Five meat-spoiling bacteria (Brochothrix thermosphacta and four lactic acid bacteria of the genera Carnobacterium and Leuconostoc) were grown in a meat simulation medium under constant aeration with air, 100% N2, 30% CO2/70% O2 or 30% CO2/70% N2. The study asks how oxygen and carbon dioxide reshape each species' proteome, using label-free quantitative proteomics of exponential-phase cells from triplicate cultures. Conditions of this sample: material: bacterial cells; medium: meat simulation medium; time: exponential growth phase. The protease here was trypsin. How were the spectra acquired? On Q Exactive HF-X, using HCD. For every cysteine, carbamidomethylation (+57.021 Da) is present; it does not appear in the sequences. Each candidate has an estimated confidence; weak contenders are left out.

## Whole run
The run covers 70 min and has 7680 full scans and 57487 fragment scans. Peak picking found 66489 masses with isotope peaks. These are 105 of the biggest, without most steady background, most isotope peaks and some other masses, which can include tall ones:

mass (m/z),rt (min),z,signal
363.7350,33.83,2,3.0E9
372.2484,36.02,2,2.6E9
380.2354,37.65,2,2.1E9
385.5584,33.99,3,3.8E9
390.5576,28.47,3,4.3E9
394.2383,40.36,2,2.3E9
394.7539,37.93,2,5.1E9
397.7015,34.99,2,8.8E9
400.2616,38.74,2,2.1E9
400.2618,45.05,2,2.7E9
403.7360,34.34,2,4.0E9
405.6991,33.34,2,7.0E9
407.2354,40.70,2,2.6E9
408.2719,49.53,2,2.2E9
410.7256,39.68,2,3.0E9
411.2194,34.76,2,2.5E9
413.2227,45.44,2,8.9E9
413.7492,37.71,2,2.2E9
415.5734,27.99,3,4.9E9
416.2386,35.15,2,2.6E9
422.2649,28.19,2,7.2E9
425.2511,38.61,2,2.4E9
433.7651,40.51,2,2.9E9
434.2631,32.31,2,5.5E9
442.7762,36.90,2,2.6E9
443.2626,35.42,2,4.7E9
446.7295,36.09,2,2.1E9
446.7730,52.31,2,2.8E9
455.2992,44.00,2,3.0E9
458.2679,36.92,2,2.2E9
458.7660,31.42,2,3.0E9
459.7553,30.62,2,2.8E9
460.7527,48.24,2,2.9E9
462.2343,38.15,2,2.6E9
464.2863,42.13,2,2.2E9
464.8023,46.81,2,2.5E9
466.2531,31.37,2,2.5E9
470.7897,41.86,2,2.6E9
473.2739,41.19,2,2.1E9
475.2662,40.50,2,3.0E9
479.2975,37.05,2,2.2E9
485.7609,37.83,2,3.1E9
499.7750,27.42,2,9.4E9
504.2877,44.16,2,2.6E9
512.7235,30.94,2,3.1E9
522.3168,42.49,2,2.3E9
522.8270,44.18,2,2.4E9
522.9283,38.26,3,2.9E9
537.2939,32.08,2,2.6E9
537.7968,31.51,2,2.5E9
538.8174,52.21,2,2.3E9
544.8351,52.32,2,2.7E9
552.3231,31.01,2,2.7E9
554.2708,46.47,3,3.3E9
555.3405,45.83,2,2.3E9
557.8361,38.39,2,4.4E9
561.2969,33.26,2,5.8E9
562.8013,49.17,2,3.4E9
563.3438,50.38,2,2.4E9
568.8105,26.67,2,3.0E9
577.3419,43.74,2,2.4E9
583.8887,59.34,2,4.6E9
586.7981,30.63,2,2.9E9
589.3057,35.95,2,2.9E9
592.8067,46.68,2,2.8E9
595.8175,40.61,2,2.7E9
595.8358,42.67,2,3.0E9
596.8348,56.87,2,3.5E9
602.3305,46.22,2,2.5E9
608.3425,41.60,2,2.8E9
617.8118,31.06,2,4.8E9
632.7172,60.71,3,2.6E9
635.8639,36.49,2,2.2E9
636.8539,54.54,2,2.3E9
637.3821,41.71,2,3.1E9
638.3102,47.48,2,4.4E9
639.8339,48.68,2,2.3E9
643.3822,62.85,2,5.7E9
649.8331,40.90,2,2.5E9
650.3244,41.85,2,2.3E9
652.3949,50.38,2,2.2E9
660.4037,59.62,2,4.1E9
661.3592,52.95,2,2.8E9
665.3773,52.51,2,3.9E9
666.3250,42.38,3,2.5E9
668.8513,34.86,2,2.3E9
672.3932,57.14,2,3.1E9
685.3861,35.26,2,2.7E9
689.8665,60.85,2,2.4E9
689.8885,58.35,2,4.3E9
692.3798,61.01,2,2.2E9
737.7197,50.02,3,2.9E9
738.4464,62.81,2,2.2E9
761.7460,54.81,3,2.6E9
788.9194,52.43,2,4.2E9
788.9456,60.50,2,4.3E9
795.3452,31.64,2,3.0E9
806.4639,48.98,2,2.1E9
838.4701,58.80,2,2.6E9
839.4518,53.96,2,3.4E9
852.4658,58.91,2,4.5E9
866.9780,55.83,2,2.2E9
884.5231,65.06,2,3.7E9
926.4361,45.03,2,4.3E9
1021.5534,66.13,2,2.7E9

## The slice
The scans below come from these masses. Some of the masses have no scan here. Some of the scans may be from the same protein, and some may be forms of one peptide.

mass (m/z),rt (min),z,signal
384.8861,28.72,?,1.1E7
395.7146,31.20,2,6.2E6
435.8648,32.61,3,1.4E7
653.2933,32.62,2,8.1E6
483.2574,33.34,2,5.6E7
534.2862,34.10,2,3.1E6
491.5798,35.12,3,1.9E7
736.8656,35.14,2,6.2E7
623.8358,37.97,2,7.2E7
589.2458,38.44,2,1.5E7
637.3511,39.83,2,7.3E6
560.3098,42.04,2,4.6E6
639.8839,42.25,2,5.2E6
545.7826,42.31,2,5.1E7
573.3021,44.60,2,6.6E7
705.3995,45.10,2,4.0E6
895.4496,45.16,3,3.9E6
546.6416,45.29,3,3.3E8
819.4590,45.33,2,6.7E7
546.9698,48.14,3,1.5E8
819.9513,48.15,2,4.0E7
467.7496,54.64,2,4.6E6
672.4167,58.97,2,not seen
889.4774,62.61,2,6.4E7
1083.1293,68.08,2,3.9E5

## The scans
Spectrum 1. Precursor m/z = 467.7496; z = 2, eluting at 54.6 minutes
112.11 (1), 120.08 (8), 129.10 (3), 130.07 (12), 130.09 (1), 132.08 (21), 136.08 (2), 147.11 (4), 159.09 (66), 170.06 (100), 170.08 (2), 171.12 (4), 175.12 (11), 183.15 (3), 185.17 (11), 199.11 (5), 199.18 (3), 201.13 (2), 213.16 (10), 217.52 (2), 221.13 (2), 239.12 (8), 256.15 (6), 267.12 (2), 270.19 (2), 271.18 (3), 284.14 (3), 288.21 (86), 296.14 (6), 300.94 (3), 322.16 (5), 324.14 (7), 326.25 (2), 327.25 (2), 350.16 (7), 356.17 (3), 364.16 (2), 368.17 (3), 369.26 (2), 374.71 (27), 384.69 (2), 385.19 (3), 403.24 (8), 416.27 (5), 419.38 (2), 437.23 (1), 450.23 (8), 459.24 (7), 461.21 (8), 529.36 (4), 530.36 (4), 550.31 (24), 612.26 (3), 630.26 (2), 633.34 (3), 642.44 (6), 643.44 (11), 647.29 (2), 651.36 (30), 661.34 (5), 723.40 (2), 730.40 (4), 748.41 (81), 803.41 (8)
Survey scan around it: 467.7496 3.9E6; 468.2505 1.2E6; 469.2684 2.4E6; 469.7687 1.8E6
Peak labels: 175.12 y1, 288.21 y2, 403.24 y3, 550.31 y4, 651.36 y5, 748.41 y6, 374.71 y6^2, 284.14 b2, 385.19 b3, 647.29 b5, 271.18 y2-NH3, 633.34 y5-H2O, 730.40 y6-H2O, 256.15 a2, 459.24 precursor-NH3^2, 171.12 int PT-CO, 199.11 int PT, 364.16 int TFD, 461.21 int PTFD, 120.08 F immonium, 159.09 W immonium
Interpretation: WPTFDLR (confident, 99%)

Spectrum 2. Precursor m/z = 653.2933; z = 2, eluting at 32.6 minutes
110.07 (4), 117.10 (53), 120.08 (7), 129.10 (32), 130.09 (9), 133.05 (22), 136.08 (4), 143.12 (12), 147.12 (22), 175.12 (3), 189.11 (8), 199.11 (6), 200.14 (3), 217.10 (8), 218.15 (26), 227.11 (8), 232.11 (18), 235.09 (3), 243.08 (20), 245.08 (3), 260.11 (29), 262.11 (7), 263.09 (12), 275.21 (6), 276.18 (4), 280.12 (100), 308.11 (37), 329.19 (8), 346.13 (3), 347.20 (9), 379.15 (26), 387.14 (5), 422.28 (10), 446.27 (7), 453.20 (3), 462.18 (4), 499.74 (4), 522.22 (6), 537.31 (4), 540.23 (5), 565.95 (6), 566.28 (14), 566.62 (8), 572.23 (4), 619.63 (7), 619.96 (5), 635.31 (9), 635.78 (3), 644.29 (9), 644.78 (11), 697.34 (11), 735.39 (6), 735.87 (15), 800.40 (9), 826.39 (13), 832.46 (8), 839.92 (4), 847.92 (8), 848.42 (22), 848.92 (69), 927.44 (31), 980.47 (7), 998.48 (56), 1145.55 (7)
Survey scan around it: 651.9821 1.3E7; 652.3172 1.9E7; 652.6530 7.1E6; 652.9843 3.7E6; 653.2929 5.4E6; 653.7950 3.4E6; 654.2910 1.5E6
Peak labels: 147.12 y1, 275.21 y2, 422.28 y3, 537.31 y4, 697.34 y5, 826.39 y6, 927.44 y7, 998.48 y8, 499.74 y8^2, 1145.55 y9, 308.11 b2, 379.15 b3, 129.10 y1-H2O, 130.09 y1-NH3, 980.47 y8-H2O, 462.18 b4-H2O, 133.05 a1, 280.12 a2, 644.29 precursor-H2O^2, 644.78 precursor-NH3^2, 276.18 int FK, 120.08 F immonium
Interpretation: CFATECDFKK (confident, 99%)

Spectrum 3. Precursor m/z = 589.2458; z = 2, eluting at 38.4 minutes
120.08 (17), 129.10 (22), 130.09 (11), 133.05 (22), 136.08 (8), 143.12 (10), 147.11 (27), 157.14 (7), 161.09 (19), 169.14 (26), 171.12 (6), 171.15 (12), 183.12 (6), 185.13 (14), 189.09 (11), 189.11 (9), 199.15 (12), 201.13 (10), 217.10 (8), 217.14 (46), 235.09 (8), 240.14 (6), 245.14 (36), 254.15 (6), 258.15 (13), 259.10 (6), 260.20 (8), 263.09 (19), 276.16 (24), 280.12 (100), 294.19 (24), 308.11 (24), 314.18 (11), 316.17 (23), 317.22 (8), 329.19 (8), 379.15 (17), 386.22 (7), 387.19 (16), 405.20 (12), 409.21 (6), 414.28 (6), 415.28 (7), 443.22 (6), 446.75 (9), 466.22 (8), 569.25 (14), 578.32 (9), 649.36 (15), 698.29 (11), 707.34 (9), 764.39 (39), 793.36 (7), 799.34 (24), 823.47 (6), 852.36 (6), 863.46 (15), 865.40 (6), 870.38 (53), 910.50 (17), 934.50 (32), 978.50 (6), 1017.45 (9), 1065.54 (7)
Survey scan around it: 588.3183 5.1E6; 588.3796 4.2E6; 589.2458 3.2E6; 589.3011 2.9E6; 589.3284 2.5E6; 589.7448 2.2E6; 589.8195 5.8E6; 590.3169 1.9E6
Compared with scan 2, the neutral mass is about 128.10 Da lighter. Recurring here: that scan's b2, b3 and y1. Moved by the same mass: scan 2's y3 to 294.19 (y2 here), y4 to 409.21 (y3 here), y5 to 569.25 (y4 here), y6 to 698.29 (y5 here), y7 to 799.34 (y6 here).
Peak labels: 147.11 y1, 294.19 y2, 409.21 y3, 569.25 y4, 698.29 y5, 799.34 y6, 870.38 y7, 1017.45 y8, 308.11 b2, 379.15 b3, 129.10 y1-H2O, 130.09 y1-NH3, 852.36 y7-H2O, 133.05 a1, 280.12 a2, 120.08 F immonium
Interpretation: CFATECDFK (confident, 99%)

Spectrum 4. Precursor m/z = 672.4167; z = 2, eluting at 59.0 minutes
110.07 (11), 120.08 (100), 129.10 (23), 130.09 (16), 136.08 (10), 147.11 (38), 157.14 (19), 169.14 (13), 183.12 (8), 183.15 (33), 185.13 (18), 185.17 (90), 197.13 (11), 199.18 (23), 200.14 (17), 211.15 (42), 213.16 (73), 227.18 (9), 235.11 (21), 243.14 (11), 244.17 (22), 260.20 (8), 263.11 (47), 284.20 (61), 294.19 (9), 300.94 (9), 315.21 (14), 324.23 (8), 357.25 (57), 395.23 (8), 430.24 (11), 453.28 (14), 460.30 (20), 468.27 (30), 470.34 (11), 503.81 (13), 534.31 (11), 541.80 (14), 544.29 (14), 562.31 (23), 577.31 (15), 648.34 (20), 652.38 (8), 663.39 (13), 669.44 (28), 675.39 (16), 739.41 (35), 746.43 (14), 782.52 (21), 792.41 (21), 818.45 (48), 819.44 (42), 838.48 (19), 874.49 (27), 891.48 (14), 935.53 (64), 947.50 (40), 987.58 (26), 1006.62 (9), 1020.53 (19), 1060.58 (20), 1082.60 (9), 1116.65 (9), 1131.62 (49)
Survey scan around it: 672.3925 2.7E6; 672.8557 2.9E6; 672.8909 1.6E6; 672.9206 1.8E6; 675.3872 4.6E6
Peak labels: 147.11 y1, 260.20 y2, 357.25 y3, 470.34 y4, 669.44 y6, 782.52 y7, 460.30 y8^2, 1006.62 y9, 503.81 y9^2, 562.31 b5, 675.39 b6, 746.43 b7, 874.49 b8, 987.58 b9, 129.10 y1-H2O, 130.09 y1-NH3, 544.29 b5-H2O, 534.31 b10-NH3^2, 197.13 a2, 324.23 int LPL, 110.07 H immonium
Interpretation: [-17.0265]-QLISHLAQLPLK (confident, 99%)
Looks chimeric with: LVALEGLAFDAPK (2+), giving 213.16 b2, 244.17 y2, 284.20 b3, 315.21 y3, 430.24 y4, 577.31 y5, 648.34 y6, 818.45 y8, 947.50 y9, 1060.58 y10, 1131.62 y11

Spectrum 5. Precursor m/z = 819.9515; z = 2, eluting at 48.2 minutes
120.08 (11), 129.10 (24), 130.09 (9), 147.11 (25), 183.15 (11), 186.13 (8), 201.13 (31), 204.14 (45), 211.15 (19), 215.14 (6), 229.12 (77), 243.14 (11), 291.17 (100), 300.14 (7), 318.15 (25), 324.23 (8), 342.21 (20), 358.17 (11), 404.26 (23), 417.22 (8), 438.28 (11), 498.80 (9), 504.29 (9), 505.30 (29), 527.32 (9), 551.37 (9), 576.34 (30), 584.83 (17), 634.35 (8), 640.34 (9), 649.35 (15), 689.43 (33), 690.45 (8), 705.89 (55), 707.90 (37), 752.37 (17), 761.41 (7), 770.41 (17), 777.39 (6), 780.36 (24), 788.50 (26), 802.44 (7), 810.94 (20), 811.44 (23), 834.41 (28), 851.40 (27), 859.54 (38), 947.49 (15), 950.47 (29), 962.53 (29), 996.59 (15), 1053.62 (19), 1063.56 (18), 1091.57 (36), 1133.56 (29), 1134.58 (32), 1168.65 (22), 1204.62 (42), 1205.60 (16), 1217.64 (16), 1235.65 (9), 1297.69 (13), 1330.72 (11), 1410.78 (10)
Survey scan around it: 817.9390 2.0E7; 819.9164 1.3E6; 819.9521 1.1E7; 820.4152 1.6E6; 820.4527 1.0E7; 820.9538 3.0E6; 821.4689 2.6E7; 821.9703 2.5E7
Peak labels: 147.11 y1, 204.14 y2, 291.17 y3, 404.26 y4, 505.30 y5, 576.34 y6, 689.43 y7, 788.50 y8, 859.54 y9, 996.59 y10, 498.80 y10^2, 1053.62 y11, 527.32 y11^2, 1168.65 y12, 584.83 y12^2, 1297.69 y13, 649.35 y13^2, 1410.78 y14, 705.89 y14^2, 770.41 y15^2, 229.12 b2, 342.21 b3, 780.36 b7, 851.40 b8, 950.47 b9, 1063.56 b10, 1235.65 b12, 129.10 y1-H2O, 130.09 y1-NH3, 186.13 y2-H2O, 640.34 y13-H2O^2, 761.41 y15-H2O^2, 1217.64 b12-H2O, 1330.72 b13-H2O, 201.13 a2, 752.37 a7, 810.94 precursor-H2O^2, 215.14 int TI, 243.14 int EL, 358.17 int LEN[+0.9840], 811.44 precursor-H2O^2 13C
Interpretation: VELEN[+0.9840]GHAVLATISGK (confident, 99%)

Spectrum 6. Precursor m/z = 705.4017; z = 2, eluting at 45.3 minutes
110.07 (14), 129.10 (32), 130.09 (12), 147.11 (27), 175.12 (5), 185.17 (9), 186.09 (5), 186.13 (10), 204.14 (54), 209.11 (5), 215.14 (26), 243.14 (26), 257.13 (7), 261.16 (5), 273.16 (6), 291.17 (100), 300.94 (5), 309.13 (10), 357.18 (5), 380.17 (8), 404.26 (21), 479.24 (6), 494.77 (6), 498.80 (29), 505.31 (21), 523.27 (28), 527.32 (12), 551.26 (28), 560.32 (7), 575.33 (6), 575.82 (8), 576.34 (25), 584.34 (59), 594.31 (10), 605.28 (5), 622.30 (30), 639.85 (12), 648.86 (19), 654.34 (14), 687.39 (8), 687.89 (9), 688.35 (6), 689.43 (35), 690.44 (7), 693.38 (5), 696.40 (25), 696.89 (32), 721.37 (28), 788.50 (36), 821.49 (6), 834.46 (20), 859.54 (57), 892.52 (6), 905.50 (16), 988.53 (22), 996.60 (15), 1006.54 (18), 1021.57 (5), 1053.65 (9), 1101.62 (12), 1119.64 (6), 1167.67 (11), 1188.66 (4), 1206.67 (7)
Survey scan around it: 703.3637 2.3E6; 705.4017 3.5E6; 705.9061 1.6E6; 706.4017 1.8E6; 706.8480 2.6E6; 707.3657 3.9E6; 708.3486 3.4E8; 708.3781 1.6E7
Relative to scan 5, this peptide measures about 229.10 Da lighter. The peaks in common include scan 5's y5, y6, y7, y8, y9, y10, y10^2 and y11^2. Shifted by that mass: that scan's b7 to 551.26 (b5 here), b8 to 622.30 (b6 here), b9 to 721.37 (b7 here), b10 to 834.46 (b8 here), b12 to 1006.54 (b10 here).
Peak labels: 147.11 y1, 204.14 y2, 291.17 y3, 404.26 y4, 505.31 y5, 576.34 y6, 689.43 y7, 788.50 y8, 859.54 y9, 996.60 y10, 498.80 y10^2, 527.32 y11^2, 1167.67 y12, 584.34 y12^2, 648.86 y13^2, 243.14 b2, 357.18 b3, 551.26 b5, 622.30 b6, 721.37 b7, 834.46 b8, 905.50 b9, 1006.54 b10, 1119.64 b11, 560.32 b11^2, 1206.67 b12, 129.10 y1-H2O, 130.09 y1-NH3, 186.13 y2-H2O, 273.16 y3-H2O, 575.33 y12-H2O^2, 575.82 y12-NH3^2, 639.85 y13-H2O^2, 605.28 b6-NH3, 988.53 b10-H2O, 494.77 b10-H2O^2, 1101.62 b11-H2O, 1188.66 b12-H2O, 215.14 a2, 523.27 a5, 594.31 a6, 693.38 a7, 696.40 precursor-H2O^2, 696.89 precursor-NH3^2, 209.11 int HA, 309.13 int NGH, 380.17 int NGHA, 110.07 H immonium
Interpretation: LENGHAVLATISGK (confident, 99%)

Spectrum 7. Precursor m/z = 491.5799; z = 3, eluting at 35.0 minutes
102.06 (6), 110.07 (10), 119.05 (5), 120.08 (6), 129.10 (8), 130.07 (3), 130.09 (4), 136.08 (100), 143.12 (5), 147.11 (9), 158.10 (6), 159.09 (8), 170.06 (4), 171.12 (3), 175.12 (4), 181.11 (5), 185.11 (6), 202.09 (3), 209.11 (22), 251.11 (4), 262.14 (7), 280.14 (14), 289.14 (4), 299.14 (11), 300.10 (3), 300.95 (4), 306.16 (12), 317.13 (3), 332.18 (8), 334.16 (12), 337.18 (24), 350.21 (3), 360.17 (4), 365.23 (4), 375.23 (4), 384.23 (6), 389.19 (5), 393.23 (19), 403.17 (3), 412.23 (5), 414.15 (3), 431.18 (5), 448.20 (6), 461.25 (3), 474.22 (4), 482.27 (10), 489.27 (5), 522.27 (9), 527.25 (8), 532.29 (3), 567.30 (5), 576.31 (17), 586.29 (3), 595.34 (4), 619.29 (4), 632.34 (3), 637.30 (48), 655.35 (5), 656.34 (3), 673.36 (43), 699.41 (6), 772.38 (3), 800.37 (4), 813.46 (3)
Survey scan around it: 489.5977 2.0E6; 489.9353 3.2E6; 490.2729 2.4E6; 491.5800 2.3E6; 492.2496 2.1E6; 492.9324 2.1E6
Peak labels: 147.11 y1, 375.23 y3, 489.27 y4, 576.31 y5, 673.36 y6, 337.18 y6^2, 209.11 b2, 280.14 b3, 393.23 b4, 522.27 b5, 637.30 b6, 800.37 b7, 129.10 y1-H2O, 130.09 y1-NH3, 655.35 y6-H2O, 619.29 b6-H2O, 181.11 a2, 365.23 a4, 772.38 a7, 202.09 int SN, 299.14 int PSN, 412.23 int PSNI, 527.25 int PSNID, 102.06 E immonium, 110.07 H immonium, 136.08 Y immonium
Interpretation: HAAIEDYPSNIDK (confident, 99%)

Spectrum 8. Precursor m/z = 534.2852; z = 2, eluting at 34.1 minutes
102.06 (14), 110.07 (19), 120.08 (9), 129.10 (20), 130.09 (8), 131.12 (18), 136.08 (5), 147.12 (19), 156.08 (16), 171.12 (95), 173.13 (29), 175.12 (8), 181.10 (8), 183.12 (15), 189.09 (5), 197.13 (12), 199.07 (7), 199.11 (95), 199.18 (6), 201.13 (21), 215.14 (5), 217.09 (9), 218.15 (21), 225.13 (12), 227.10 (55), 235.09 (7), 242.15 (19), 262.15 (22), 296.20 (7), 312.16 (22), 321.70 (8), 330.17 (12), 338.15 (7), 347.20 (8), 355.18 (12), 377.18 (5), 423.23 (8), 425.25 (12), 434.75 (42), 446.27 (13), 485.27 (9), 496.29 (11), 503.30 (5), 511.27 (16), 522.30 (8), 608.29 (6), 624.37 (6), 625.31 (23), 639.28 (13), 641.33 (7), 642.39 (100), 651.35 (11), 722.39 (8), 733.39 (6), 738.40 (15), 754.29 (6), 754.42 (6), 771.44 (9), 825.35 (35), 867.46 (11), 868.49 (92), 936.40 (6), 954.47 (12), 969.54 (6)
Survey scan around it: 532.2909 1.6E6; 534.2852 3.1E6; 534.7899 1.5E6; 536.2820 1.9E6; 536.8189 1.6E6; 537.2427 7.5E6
Peak labels: 156.08 y1, 355.18 y3, 511.27 y5, 625.31 y6, 738.40 y7, 954.47 y9, 201.13 b2, 330.17 b3, 338.15 y3-NH3, 608.29 y6-NH3, 183.12 b2-H2O, 312.16 b3-H2O, 425.25 b4-H2O, 173.13 a2, 102.06 E immonium, 110.07 H immonium
Interpretation: LSELNGVQAH (confident, 99%)

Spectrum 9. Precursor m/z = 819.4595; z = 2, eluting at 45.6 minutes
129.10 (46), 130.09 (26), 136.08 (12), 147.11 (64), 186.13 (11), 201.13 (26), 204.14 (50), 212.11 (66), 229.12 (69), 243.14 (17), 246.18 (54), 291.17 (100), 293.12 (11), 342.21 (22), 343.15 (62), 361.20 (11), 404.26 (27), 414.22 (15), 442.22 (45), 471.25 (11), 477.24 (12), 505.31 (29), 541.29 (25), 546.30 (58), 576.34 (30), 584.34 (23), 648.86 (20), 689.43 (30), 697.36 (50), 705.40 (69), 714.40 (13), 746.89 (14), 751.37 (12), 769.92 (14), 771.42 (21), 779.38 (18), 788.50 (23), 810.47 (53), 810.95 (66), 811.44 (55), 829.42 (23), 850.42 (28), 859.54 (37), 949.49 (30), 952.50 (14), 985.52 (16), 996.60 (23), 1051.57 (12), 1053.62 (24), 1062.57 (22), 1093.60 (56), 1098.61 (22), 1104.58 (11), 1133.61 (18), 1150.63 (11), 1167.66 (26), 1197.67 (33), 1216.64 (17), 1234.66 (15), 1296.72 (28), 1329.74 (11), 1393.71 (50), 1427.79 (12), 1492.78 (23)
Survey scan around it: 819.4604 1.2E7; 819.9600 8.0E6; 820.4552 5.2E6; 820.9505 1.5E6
Against scan 5, the neutral mass is about 0.98 Da lighter. Shared peaks include that scan's y4, y5, y6, y7, y8, y9, y10 and y11. Moved by the same mass: that scan's b7 to 779.38, b8 to 850.42, b9 to 949.49, b10 to 1062.57, b12 to 1234.66.
Peak labels: 147.11 y1, 204.14 y2, 291.17 y3, 404.26 y4, 505.31 y5, 576.34 y6, 689.43 y7, 788.50 y8, 859.54 y9, 996.60 y10, 1053.62 y11, 1167.66 y12, 584.34 y12^2, 648.86 y13^2, 705.40 y14^2, 769.92 y15^2, 229.12 b2, 342.21 b3, 471.25 b4, 779.38 b7, 850.42 b8, 949.49 b9, 1062.57 b10, 1133.61 b11, 1234.66 b12, 129.10 y1-H2O, 130.09 y1-NH3, 186.13 y2-H2O, 1150.63 y12-NH3, 1216.64 b12-H2O, 1329.74 b13-H2O, 201.13 a2, 810.95 precursor-NH3^2, 243.14 int EL
Interpretation: VELENGHAVLATISGK (confident, 99%)

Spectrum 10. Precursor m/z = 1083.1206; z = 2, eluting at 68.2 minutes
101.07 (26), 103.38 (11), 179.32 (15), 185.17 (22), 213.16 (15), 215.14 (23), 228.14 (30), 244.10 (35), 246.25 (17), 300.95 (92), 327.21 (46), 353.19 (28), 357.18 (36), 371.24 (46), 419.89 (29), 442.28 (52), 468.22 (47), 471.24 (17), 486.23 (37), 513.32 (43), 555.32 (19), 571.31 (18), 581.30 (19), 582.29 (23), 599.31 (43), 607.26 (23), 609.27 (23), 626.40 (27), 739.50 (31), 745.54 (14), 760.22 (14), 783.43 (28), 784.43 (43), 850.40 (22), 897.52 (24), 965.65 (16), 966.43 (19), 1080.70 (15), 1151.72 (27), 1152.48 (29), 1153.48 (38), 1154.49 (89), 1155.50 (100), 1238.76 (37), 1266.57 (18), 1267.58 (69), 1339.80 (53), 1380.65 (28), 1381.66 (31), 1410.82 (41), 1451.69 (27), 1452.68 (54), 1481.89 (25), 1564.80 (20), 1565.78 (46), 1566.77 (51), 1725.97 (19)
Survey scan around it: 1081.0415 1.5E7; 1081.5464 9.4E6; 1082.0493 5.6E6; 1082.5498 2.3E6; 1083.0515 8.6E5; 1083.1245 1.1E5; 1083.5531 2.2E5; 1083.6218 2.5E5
Peak labels: 371.24 y3, 442.28 y4, 513.32 y5, 626.40 y6, 739.50 y7, 965.65 y9, 1080.70 y10, 1151.72 y11, 1238.76 y12, 1339.80 y13, 1410.82 y14, 1481.89 y15, 1725.97 y17, 213.16 b2, 327.21 b3, 555.32 b5, 185.17 a2
Interpretation: VINLDEAATSADLILLAAPVR (probable, 90%)

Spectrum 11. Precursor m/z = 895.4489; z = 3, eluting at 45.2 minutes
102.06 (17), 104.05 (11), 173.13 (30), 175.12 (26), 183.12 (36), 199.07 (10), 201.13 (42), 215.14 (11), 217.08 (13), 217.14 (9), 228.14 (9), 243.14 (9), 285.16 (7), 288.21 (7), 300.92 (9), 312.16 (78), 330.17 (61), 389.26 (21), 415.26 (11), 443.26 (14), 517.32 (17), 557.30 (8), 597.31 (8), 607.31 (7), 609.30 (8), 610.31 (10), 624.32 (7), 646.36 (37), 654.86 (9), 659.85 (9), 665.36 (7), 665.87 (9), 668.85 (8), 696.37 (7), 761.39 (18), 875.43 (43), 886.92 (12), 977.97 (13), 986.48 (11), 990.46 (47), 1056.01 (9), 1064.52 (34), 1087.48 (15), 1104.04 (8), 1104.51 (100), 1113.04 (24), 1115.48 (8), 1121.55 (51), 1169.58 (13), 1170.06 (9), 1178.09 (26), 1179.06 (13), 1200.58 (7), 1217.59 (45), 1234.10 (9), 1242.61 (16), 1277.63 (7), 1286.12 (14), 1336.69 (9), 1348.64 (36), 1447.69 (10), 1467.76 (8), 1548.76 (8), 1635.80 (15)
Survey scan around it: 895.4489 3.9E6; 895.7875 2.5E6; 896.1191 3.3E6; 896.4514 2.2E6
Peak labels: 175.12 y1, 288.21 y2, 389.26 y3, 517.32 y4, 646.36 y5, 761.39 y6, 875.43 y7, 990.46 y8, 1104.51 y9, 1217.59 y10, 609.30 y10^2, 1348.64 y11, 1447.69 y12, 1548.76 y13, 886.92 y15^2, 986.48 y17^2, 1064.52 y19^2, 1121.55 y20^2, 1178.09 y21^2, 1242.61 y22^2, 1286.12 y23^2, 201.13 b2, 330.17 b3, 443.26 b4, 557.30 b5, 668.85 b13^2, 1467.76 b14, 1087.48 y9-NH3, 977.97 y17-NH3^2, 1056.01 y19-NH3^2, 1113.04 y20-NH3^2, 1169.58 y21-NH3^2, 1234.10 y22-NH3^2, 183.12 b2-H2O, 312.16 b3-H2O, 696.37 b7-NH3, 610.31 b12-H2O^2, 659.85 b13-H2O^2, 173.13 a2, 415.26 a4, 199.07 int SE-H2O, 215.14 int TL, 217.08 int SE, 228.14 int LN, 243.14 int EL, 285.16 int LNG, 102.06 E immonium, 104.05 M immonium
Interpretation: LSELNGVQAHSTVMLNDNDEQTLR (confident, 99%)

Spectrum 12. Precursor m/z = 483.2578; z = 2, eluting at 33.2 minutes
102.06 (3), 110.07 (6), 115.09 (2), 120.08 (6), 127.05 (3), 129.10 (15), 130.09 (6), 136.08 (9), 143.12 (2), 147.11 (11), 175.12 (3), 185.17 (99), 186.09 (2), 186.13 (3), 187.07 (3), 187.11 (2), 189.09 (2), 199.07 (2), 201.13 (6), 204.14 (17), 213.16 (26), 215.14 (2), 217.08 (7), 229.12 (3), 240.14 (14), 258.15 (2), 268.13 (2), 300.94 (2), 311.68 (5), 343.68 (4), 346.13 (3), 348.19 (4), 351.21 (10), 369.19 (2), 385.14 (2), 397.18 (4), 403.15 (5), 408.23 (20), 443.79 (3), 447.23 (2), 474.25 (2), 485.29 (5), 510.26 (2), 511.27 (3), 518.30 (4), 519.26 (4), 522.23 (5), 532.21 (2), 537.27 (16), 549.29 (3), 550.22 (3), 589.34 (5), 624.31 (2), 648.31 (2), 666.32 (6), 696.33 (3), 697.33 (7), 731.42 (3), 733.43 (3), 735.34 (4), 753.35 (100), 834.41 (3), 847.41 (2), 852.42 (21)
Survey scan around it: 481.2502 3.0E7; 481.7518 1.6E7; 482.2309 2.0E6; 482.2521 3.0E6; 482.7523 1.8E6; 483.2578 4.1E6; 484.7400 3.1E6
Peak labels: 147.11 y1, 204.14 y2, 351.21 y3, 408.23 y4, 537.27 y5, 666.32 y6, 753.35 y7, 852.42 y8, 213.16 b2, 129.10 y1-H2O, 130.09 y1-NH3, 186.13 y2-H2O, 187.11 y2-NH3, 648.31 y6-H2O, 735.34 y7-H2O, 834.41 y8-H2O, 185.17 a2, 187.07 int EG, 189.09 int SE-CO, 199.07 int SE-H2O, 217.08 int SE, 346.13 int SEE, 403.15 int SEEG, 102.06 E immonium, 120.08 F immonium
Interpretation: IVSEEGFGK (confident, 99%)

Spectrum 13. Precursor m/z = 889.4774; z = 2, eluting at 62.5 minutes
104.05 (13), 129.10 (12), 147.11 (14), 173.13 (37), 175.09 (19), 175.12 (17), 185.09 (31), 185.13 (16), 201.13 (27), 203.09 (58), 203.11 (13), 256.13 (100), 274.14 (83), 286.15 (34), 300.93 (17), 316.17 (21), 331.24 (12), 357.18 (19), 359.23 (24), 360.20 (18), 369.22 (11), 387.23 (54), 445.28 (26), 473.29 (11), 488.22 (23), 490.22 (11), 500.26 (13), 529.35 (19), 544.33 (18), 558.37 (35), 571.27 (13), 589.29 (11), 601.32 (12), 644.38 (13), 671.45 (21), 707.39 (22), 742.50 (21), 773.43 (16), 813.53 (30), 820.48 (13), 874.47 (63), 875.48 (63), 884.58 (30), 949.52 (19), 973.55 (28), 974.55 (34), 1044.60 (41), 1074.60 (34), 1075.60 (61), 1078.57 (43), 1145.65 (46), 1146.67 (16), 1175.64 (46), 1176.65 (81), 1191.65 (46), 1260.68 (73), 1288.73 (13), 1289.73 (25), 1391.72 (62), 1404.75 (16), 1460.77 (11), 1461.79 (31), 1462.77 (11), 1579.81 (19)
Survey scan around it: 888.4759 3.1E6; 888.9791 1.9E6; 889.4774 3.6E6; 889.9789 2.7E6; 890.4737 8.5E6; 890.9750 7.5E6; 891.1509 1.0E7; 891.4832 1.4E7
Peak labels: 147.11 y1, 331.24 y3, 445.28 y4, 558.37 y5, 671.45 y6, 742.50 y7, 813.53 y8, 884.58 y9, 1044.60 y10, 1145.65 y11, 1260.68 y12, 1391.72 y13, 203.11 b2, 274.14 b3, 387.23 b4, 129.10 y1-H2O, 185.09 b2-H2O, 256.13 b3-H2O, 369.22 b4-H2O, 500.26 b5-H2O, 359.23 a4, 104.05 M immonium
Interpretation: TTALMDTCAAAILNAIK (confident, 99%)
Looks chimeric with: MALGDLTTVTEDLQIR (2+), giving 175.12 y1, 203.09 b2, 316.17 b3, 488.22 b5, 529.35 y4, 644.38 y5, 773.43 y6, 874.47 y7, 973.55 y8, 1074.60 y9, 1175.64 y10, 1288.73 y11

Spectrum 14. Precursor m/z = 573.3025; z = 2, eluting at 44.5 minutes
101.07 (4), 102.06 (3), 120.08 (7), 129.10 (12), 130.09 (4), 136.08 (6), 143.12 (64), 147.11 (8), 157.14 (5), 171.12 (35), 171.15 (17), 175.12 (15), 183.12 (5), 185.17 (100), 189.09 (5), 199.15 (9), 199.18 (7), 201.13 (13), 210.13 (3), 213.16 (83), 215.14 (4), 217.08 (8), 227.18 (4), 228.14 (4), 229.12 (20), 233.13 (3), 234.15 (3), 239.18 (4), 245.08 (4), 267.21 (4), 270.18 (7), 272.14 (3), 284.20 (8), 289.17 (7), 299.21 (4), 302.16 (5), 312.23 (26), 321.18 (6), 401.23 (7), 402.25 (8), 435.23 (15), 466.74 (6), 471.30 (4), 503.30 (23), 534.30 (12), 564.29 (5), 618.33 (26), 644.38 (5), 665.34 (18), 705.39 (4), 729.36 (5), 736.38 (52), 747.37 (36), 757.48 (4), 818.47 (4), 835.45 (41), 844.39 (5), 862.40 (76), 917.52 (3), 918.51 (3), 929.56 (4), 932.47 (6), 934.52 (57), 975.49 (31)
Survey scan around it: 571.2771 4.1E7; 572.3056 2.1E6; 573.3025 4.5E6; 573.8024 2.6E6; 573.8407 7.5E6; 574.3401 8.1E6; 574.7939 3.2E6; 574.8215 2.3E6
Peak labels: 175.12 y1, 289.17 y2, 402.25 y3, 503.30 y4, 618.33 y5, 747.37 y6, 862.40 y7, 975.49 y8, 171.12 b2, 284.20 b3, 272.14 y2-NH3, 729.36 y6-H2O, 844.39 y7-H2O, 143.12 a2, 102.06 E immonium
Interpretation: GLLDEDTLNR (confident, 99%)
Looks chimeric with: VIVVAMVNSSK (2+), giving 147.11 y1, 213.16 b2, 234.15 y2, 312.23 b3, 321.18 y3, 435.23 y4, 534.30 y5, 665.34 y6, 736.38 y7, 835.45 y8, 934.52 y9

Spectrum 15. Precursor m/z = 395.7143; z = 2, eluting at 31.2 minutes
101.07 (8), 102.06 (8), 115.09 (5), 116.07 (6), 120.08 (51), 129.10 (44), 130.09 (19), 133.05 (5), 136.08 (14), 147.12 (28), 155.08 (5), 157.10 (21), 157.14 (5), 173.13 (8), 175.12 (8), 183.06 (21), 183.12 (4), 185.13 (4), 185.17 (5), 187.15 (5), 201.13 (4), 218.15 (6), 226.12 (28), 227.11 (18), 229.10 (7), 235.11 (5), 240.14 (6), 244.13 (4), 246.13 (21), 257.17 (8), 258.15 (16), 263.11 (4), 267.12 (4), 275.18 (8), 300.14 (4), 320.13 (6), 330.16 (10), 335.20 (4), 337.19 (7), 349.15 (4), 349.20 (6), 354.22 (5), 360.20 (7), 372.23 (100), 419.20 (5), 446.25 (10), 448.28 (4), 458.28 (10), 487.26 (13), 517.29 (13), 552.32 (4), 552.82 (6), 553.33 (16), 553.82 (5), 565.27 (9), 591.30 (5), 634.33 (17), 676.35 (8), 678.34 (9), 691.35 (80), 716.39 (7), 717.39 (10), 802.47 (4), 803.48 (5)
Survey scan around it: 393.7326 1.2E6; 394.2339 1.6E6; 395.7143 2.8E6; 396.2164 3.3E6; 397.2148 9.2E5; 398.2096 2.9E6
Peak labels: 147.12 y1, 275.18 y2, 372.23 y3, 487.26 y4, 244.13 y4^2, 634.33 y5, 691.35 y6, 157.10 b2, 419.20 b4, 130.09 y1-NH3, 257.17 y2-H2O, 258.15 y2-NH3, 354.22 y3-H2O, 129.10 a2, 226.12 int PQ, 235.11 int FD-CO, 263.11 int FD, 320.13 int GFD, 101.07 Q immonium, 120.08 F immonium
Interpretation: VGFDPQK (confident, 99%)

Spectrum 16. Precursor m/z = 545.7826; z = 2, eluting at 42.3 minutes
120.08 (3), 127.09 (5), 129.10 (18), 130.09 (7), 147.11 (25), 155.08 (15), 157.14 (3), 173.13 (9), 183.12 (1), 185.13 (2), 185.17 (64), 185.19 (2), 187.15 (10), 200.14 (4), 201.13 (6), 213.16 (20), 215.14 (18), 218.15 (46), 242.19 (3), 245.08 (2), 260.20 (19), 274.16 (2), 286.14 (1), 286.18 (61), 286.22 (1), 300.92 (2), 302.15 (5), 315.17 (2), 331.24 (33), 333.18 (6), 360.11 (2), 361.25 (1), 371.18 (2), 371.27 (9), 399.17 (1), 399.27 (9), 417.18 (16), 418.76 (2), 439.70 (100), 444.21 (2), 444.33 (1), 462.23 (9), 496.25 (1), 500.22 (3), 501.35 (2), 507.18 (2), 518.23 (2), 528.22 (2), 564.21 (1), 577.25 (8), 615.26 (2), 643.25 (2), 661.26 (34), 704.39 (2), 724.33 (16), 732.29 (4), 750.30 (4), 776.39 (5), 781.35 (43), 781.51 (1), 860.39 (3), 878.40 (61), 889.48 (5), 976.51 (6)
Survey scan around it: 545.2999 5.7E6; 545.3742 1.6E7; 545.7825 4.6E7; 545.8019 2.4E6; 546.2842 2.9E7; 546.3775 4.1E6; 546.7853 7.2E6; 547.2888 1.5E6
Peak labels: 147.11 y1, 218.15 y2, 333.18 y3, 462.23 y4, 577.25 y5, 724.33 y6, 781.35 y7, 878.40 y8, 439.70 y8^2, 496.25 y9^2, 213.16 b2, 129.10 y1-H2O, 130.09 y1-NH3, 200.14 y2-H2O, 201.13 y2-NH3, 315.17 y3-H2O, 444.21 y4-H2O, 860.39 y8-H2O, 185.17 a2, 127.09 int PG-CO, 155.08 int PG, 245.08 int DE, 302.15 int PGF, 360.11 int DED, 417.18 int PGFD, 507.18 int FDED, 661.26 int PGFDED, 120.08 F immonium
Interpretation: VLPGFDEDAK (confident, 99%)
Looks chimeric with: ISLNDADTLK (2+), giving 260.20 y2, 361.25 y3, 776.39 y7, 889.48 y8, 976.51 y9

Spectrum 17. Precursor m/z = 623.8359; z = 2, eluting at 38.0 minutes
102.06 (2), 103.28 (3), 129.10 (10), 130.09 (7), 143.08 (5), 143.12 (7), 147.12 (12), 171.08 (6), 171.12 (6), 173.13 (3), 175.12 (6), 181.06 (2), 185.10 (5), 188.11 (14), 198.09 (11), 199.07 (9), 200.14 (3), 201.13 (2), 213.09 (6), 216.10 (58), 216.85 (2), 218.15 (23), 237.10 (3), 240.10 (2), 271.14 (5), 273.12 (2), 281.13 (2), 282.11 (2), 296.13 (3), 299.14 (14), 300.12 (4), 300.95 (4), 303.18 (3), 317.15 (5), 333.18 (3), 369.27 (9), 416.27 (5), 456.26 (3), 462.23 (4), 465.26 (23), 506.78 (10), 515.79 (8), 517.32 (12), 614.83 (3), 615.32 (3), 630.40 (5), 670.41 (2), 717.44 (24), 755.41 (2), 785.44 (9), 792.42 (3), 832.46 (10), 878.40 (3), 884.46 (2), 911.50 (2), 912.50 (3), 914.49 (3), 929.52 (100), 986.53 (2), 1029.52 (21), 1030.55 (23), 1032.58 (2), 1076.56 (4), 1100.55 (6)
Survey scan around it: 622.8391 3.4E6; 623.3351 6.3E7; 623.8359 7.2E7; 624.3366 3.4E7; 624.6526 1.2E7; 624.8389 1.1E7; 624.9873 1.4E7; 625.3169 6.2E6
Compared with scan 16, this peptide measures about 156.11 Da heavier. Shared peaks include scan 16's y1, y2, y3, y4 and y8. Moved by the same mass: scan 16's b2 to 369.27 (b3 here).
Peak labels: 147.12 y1, 218.15 y2, 333.18 y3, 462.23 y4, 878.40 y8, 369.27 b3, 670.41 b6, 785.44 b7, 914.49 b8, 1029.52 b9, 1100.55 b10, 129.10 y1-H2O, 130.09 y1-NH3, 200.14 y2-H2O, 201.13 y2-NH3, 614.83 precursor-H2O^2, 615.32 precursor-NH3^2, 102.06 E immonium
Interpretation: RVLPGFDEDAK (probable, 95%)
Looks chimeric with: NTTPDSLTLQR (2+), giving 175.12 y1, 216.10 b2, 303.18 y2, 317.15 b3, 416.27 y3, 517.32 y4, 630.40 y5, 717.44 y6, 832.46 y7, 929.52 y8

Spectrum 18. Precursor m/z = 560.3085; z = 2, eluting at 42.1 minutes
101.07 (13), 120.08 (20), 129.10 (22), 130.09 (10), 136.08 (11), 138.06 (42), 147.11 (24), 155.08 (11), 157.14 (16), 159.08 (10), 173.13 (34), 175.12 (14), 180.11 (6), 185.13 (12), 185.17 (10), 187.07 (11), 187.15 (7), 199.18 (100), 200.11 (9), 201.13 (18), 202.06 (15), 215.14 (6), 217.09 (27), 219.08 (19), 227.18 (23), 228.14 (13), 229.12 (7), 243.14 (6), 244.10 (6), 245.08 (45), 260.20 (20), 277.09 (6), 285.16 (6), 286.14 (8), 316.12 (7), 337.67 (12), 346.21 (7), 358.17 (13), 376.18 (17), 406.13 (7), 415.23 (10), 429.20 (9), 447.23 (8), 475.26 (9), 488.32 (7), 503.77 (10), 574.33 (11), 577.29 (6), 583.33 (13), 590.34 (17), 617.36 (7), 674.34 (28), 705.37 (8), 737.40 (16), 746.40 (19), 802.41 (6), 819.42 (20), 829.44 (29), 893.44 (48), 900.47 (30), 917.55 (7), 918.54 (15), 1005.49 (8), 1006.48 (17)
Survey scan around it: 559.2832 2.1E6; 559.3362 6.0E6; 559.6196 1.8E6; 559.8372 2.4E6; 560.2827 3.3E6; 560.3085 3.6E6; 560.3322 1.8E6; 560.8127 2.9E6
Peak labels: 147.11 y1, 260.20 y2, 488.32 y4, 617.36 y5, 746.40 y6, 893.44 y7, 447.23 y7^2, 503.77 y8^2, 227.18 b2, 129.10 y1-H2O, 130.09 y1-NH3, 829.44 y7-CH4SO, 415.23 y7-CH4SO^2, 199.18 a2, 358.17 int EEV, 406.13 int M[+15.9949]EE
Interpretation: LIM[+15.9949]EEVELK (confident, 99%)
Looks chimeric with: DAINMVEAGAK (2+), giving 187.07 b2, 346.21 y4, 475.26 y5, 574.33 y6, 705.37 y7, 819.42 y8

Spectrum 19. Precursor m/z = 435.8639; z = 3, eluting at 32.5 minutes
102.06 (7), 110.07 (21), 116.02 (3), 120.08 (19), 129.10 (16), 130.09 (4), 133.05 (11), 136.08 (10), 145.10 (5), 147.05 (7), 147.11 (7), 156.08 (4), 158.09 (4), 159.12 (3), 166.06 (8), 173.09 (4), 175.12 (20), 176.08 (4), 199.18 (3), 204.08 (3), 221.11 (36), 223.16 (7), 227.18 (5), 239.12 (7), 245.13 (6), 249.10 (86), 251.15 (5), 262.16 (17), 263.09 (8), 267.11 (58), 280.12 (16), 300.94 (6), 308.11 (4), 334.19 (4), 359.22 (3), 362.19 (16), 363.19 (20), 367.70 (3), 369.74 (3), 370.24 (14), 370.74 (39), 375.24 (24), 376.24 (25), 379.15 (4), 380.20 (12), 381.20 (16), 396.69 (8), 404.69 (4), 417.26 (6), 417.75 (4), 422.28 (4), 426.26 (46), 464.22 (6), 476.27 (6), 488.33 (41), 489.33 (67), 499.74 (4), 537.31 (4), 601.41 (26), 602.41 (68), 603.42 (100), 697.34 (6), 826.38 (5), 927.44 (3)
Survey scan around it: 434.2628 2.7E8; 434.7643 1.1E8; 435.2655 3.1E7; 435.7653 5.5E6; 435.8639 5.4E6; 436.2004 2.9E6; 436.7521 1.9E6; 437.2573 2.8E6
Same neutral mass as scan 2, at another charge and at about the same time. Recurring here: scan 2's b3, y1, y3, y4, y5, y6, y7 and y8^2.
Peak labels: 147.11 y1, 422.28 y3, 537.31 y4, 697.34 y5, 826.38 y6, 927.44 y7, 464.22 y7^2, 499.74 y8^2, 308.11 b2, 379.15 b3, 129.10 y1-H2O, 130.09 y1-NH3, 404.69 y6-H2O^2, 133.05 a1, 280.12 a2, 102.06 E immonium, 120.08 F immonium
Interpretation: CFATECDFKK (probable, 90%)

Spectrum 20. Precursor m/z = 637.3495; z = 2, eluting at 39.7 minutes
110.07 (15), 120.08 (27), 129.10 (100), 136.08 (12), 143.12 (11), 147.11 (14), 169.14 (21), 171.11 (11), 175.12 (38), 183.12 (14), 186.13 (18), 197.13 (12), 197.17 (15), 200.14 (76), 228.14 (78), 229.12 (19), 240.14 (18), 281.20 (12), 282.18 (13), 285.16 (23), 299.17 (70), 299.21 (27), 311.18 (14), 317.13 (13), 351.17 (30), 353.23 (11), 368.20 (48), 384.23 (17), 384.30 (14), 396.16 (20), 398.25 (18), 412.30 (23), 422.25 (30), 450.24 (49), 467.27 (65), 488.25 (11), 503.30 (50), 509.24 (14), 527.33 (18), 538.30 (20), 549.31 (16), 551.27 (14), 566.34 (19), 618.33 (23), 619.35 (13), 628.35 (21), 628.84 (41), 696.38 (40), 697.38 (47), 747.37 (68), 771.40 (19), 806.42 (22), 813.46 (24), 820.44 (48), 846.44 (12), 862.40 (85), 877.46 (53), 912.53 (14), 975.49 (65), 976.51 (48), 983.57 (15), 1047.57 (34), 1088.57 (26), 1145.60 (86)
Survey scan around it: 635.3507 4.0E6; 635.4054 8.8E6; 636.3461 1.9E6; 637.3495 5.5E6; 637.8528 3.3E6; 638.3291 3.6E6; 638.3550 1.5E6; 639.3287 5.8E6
Relative to scan 14, the neutral mass is about 128.09 Da heavier. Recurring here: that scan's y1, y4, y5, y6, y7 and y8. Moved by the same mass: that scan's b2 to 299.21 (b3 here), b3 to 412.30 (b4 here).
Peak labels: 175.12 y1, 503.30 y4, 618.33 y5, 747.37 y6, 862.40 y7, 975.49 y8, 488.25 y8^2, 1088.57 y9, 1145.60 y10, 186.13 b2, 299.21 b3, 412.30 b4, 527.33 b5, 771.40 b7, 281.20 b3-H2O, 282.18 b3-NH3, 384.30 a4, 628.35 precursor-H2O^2, 628.84 precursor-NH3^2
Interpretation: KGLLDEDTLNR (confident, 99%)
Looks chimeric with: NLAVASTM[+15.9949]GPGLK (2+), giving 147.11 y1, 228.14 b2, 299.17 b3, 398.25 b4, 806.42 y8, 877.46 y9, 1047.57 y11

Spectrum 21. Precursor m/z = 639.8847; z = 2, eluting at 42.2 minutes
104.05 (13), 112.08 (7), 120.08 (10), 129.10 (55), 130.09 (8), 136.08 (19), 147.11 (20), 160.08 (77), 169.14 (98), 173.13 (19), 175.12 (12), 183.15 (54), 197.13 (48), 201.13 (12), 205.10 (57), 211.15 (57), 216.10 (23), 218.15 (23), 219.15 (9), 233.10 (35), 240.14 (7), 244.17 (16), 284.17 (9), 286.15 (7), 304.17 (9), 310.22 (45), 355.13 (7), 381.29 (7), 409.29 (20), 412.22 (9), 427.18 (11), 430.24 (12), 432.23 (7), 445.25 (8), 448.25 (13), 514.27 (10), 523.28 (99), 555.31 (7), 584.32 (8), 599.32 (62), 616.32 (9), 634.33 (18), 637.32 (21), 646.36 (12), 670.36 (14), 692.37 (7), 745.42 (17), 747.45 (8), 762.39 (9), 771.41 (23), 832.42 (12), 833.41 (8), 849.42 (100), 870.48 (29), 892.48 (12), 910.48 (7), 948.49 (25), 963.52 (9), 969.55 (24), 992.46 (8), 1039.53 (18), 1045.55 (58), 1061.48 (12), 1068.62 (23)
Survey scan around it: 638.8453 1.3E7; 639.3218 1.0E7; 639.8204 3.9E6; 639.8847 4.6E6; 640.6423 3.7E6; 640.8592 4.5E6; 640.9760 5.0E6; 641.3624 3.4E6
Peak labels: 147.11 y1, 445.25 y5, 599.32 y7, 670.36 y8, 771.41 y9, 870.48 y10, 969.55 y11, 1068.62 y12, 211.15 b2, 310.22 b3, 409.29 b4, 129.10 y1-H2O, 130.09 y1-NH3, 183.15 a2, 381.29 a4
Interpretation: PIVVVTAPGPGSGK (confident, 99%)

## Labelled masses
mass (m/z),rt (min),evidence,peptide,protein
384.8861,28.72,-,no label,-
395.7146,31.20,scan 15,VGFDPQK,DUF1846 domain-containing protein (A0A1D2LNM7)
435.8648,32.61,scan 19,CFATECDFKK,DUF1846 domain-containing protein (A0A1D2LNM7)
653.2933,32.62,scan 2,CFATECDFKK,DUF1846 domain-containing protein (A0A1D2LNM7)
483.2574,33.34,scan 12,IVSEEGFGK,DUF1846 domain-containing protein (A0A1D2LNM7)
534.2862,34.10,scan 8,LSELNGVQAH,DUF1846 domain-containing protein (A0A1D2LNM7)
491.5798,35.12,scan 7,HAAIEDYPSNIDK,DUF1846 domain-containing protein (A0A1D2LNM7)
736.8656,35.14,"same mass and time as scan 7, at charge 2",HAAIEDYPSNIDK,DUF1846 domain-containing protein (A0A1D2LNM7)
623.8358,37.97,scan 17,RVLPGFDEDAK,DUF1846 domain-containing protein (A0A1D2LNM7)
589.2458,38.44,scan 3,CFATECDFK,DUF1846 domain-containing protein (A0A1D2LNM7)
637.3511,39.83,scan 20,KGLLDEDTLNR,DUF1846 domain-containing protein (A0A1D2LNM7)
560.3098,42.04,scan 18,LIM[+15.9949]EEVELK,DUF1846 domain-containing protein (A0A1D2LNM7)
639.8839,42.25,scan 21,PIVVVTAPGPGSGK,DUF1846 domain-containing protein (A0A1D2LNM7)
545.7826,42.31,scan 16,VLPGFDEDAK,DUF1846 domain-containing protein (A0A1D2LNM7)
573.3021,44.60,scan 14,GLLDEDTLNR,DUF1846 domain-containing protein (A0A1D2LNM7)
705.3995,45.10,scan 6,LENGHAVLATISGK,infA
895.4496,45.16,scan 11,LSELNGVQAHSTVMLNDNDEQTLR,DUF1846 domain-containing protein (A0A1D2LNM7)
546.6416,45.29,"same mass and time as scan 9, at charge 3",VELENGHAVLATISGK,infA
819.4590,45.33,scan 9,VELENGHAVLATISGK,infA
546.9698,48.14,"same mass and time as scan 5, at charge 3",VELEN[+0.9840]GHAVLATISGK,infA
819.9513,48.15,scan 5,VELEN[+0.9840]GHAVLATISGK,infA
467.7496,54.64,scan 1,WPTFDLR,tmcAL
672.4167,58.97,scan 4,[-17.0265]-QLISHLAQLPLK,Prephenate dehydrogenase (A0A1D2LAR4)
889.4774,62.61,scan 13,TTALMDTCAAAILNAIK,DUF1846 domain-containing protein (A0A1D2LNM7)
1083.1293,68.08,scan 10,VINLDEAATSADLILLAAPVR,Prephenate dehydrogenase (A0A1D2LAR4)

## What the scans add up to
- Scans 2, 3, 7, 8, 11, 12, 13, 14, 15, 16, 17, 18, 19, 20 and 21: 14 peptides of DUF1846 domain-containing protein (BTBSAS_50129, A0A1D2LNM7). These scans cover residues 4-10, 45-55, 139-160, 169-182, 308-327, 330-338, 382-398 and 459-482 of its 502 residues.
- Scans 4 and 10: 2 peptides of Prephenate dehydrogenase (CNY62_09865, A0A1D2LAR4). These scans cover residues 53-73 and 77-88 of its 368 residues.
- Scans 5, 6 and 9: 2 peptides of Translation initiation factor IF-1 (infA, A0A1D2KUH5). These scans cover residues 24-39 of its 72 residues.